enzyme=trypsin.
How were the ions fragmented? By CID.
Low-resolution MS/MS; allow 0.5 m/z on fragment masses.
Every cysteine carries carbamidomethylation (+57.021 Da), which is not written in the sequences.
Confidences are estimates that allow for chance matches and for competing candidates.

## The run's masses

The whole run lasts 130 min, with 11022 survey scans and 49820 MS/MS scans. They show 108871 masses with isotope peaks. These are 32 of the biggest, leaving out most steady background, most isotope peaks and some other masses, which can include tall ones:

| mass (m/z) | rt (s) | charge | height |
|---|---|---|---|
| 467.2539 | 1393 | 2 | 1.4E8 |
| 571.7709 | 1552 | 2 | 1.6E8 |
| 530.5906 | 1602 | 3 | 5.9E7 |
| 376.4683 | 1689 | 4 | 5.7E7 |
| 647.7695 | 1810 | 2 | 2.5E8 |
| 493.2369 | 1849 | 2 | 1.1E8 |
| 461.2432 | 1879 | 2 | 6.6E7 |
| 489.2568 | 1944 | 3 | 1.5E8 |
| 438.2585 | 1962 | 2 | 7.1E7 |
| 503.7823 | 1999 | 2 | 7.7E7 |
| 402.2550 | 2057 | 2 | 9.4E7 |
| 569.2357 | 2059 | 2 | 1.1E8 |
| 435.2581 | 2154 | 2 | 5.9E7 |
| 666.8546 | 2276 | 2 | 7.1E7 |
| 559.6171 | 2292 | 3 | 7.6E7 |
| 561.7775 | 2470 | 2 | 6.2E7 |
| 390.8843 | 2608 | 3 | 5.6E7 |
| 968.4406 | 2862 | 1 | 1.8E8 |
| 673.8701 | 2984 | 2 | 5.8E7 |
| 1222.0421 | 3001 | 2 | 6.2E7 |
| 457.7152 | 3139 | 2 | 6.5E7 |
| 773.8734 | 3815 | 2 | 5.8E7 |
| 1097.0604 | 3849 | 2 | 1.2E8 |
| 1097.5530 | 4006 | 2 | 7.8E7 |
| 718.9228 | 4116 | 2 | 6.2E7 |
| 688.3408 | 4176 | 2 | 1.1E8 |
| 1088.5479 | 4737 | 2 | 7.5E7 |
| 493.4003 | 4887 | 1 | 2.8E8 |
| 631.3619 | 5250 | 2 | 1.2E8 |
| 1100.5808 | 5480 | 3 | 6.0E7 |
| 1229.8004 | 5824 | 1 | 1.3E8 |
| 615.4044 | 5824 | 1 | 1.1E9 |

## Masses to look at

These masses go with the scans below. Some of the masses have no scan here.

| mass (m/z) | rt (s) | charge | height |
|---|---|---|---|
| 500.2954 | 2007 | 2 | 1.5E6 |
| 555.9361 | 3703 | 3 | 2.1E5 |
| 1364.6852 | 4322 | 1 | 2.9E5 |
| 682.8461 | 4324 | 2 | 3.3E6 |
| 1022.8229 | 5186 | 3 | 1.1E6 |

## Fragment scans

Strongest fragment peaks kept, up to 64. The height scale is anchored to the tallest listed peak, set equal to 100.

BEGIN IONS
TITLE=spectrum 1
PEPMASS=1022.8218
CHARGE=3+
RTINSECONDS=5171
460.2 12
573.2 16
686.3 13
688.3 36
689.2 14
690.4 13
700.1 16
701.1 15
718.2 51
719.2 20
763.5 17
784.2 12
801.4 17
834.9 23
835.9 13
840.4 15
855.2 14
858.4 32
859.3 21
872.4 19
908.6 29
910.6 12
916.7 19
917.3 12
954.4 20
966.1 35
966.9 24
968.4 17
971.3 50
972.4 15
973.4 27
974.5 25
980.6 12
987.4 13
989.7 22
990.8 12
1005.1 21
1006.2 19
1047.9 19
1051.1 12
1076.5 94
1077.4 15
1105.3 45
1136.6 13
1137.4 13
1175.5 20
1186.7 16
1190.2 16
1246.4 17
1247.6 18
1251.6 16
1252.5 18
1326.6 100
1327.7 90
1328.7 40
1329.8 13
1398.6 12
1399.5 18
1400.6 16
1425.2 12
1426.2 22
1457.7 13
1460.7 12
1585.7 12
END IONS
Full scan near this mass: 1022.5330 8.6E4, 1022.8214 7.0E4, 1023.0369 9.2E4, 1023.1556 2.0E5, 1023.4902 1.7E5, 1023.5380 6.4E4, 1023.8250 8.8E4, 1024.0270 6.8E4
Proposed sequence: GFDPFGFAKPAEYLQFDYDGLDQNLAK
Estimated probability: 0.90
Alternative assignments: none in contention
Assignments:
* 573.2 = y5
* 688.3 = y6 +D
* 801.4 = y7 +L
* 858.4 = y8 +G
* 973.4 = y9 +D
* 1136.6 = y10 +Y
* 1251.6 = y11 +D
* 1398.6 = y12 +F
* 1252.5 = y22^2+
* 916.7 = y24^3+ +PF
* 834.9 = b15^2+
* 908.6 = b16^2+ +F
* 966.1 = b17^2+ +D
* 1047.9 = b18^2+ +Y
* 1105.3 = b19^2+ +D
* 1190.2 = b21^2+ +GL
* 1425.2 = b25^2+
* 1460.7 = b26^2+ +A
* 840.4 = y8-H2O
* 689.2 = y6 M+1
* 859.3 = y8 M+1

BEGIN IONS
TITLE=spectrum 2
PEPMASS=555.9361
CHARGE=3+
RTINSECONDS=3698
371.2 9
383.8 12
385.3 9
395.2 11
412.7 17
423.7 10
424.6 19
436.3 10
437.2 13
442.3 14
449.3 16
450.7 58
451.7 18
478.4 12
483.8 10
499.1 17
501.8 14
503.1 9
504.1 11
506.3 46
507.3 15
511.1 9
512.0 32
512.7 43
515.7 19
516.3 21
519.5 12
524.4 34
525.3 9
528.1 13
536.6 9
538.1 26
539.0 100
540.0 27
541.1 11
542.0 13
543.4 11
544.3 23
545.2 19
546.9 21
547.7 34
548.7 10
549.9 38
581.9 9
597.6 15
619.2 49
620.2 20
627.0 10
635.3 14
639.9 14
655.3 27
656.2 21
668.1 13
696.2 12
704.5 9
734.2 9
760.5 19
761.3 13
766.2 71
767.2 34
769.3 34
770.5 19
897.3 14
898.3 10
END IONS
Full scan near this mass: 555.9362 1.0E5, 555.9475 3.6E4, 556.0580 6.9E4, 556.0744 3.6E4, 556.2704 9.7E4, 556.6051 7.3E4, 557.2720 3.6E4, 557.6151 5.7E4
Proposed sequence: SHIFAVNMFDDIEK
Estimated probability: 0.99
Alternative assignments: none in contention
Assignments:
* 504.1 = y4
* 619.2 = y5 +D
* 766.2 = y6 +F
* 897.3 = y7 +M
* 449.3 = y7^2+
* 506.3 = y8^2+ +N
* 655.3 = b6
* 769.3 = b7 +N
* 385.3 = b7^2+
* 450.7 = b8^2+ +M
* 524.4 = b9^2+ +F
* 581.9 = b10^2+ +D
* 760.5 = b13^2+ +DIE
* 538.1 = b5-H2O
* 549.9 = precursor-H2O^3+
* 620.2 = y5 M+1
* 767.2 = y6 M+1
* 770.5 = b7 M+1
* 898.3 = y7 M+1

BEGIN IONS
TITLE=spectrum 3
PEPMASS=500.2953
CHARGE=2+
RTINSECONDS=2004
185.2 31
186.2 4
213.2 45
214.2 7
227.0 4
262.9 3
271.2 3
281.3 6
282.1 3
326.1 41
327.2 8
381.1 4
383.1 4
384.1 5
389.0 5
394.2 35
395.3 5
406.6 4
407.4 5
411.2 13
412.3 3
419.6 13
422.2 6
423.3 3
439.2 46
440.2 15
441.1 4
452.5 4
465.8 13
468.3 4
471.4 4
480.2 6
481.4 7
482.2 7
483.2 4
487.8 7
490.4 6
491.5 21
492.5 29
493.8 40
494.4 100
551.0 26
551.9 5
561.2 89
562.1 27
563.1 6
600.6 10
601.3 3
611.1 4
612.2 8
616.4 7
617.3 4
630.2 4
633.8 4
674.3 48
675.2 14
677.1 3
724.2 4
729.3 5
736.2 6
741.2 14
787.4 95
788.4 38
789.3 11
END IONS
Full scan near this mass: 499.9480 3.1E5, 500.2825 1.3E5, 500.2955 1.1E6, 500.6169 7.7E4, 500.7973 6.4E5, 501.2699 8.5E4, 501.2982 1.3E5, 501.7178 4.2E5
Proposed sequence: VIILGDGNAK
Estimated probability: 0.50
Alternative assignments: none in contention
Assignments:
* 561.2 = y6
* 674.3 = y7 +L
* 787.4 = y8 +I
* 394.2 = y8^2+
* 213.2 = b2 +VI
* 326.1 = b3 +I
* 439.2 = b4 +L
* 185.2 = a2
* 411.2 = a4
* 468.3 = a5
* 491.5 = precursor-H2O^2+
* 440.2 = b4 M+1
* 562.1 = y6 M+1
* 675.2 = y7 M+1
* 788.4 = y8 M+1

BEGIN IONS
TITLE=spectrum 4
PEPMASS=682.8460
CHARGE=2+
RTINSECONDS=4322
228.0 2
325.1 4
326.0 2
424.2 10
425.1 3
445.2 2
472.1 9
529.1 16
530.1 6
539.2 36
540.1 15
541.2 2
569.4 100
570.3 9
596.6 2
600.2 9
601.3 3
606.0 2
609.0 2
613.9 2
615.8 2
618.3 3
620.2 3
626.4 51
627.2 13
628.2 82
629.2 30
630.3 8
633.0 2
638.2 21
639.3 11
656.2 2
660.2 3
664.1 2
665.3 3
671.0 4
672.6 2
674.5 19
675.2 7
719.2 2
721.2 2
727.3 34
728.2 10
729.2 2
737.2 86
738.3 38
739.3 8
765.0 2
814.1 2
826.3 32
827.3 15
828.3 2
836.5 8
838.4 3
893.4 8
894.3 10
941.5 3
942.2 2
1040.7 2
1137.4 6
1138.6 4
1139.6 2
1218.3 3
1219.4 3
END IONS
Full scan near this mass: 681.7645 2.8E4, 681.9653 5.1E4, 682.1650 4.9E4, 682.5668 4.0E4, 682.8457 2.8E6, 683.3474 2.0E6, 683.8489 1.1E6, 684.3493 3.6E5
Proposed sequence: (+42.01)-ANPFGVVVDNYK
Estimated probability: 0.99
Alternative assignments: none in contention
Assignments:
* 424.2 = y3 +NYK
* 539.2 = y4 +D
* 638.2 = y5 +V
* 737.2 = y6 +V
* 836.5 = y7 +V
* 893.4 = y8 +G
* 1137.4 = y10 +PF
* 569.4 = y10^2+
* 626.4 = y11^2+ +N
* 228.0 = b2 +(+42.01)-AN
* 325.1 = b3 +P
* 472.1 = b4 +F
* 529.1 = b5 +G
* 628.2 = b6 +V
* 727.3 = b7 +V
* 826.3 = b8 +V
* 941.5 = b9 +D
* 620.2 = y5-H2O
* 719.2 = y6-H2O
* 600.2 = a6
* 425.1 = y3 M+1
* 530.1 = b5 M+1
* 540.1 = y4 M+1
* 629.2 = b6 M+1
* 639.3 = y5 M+1
* 728.2 = b7 M+1
* 738.3 = y6 M+1
* 827.3 = b8 M+1
* 1138.6 = y10 M+1

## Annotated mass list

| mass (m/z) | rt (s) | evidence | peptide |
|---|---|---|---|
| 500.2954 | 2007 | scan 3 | VIILGDGNAK (only a guess) |
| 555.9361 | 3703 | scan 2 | SHIFAVNMFDDIEK |
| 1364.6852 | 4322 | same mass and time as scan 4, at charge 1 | (+42.01)-ANPFGVVVDNYK |
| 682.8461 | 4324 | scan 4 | (+42.01)-ANPFGVVVDNYK |
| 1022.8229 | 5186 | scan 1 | GFDPFGFAKPAEYLQFDYDGLDQNLAK |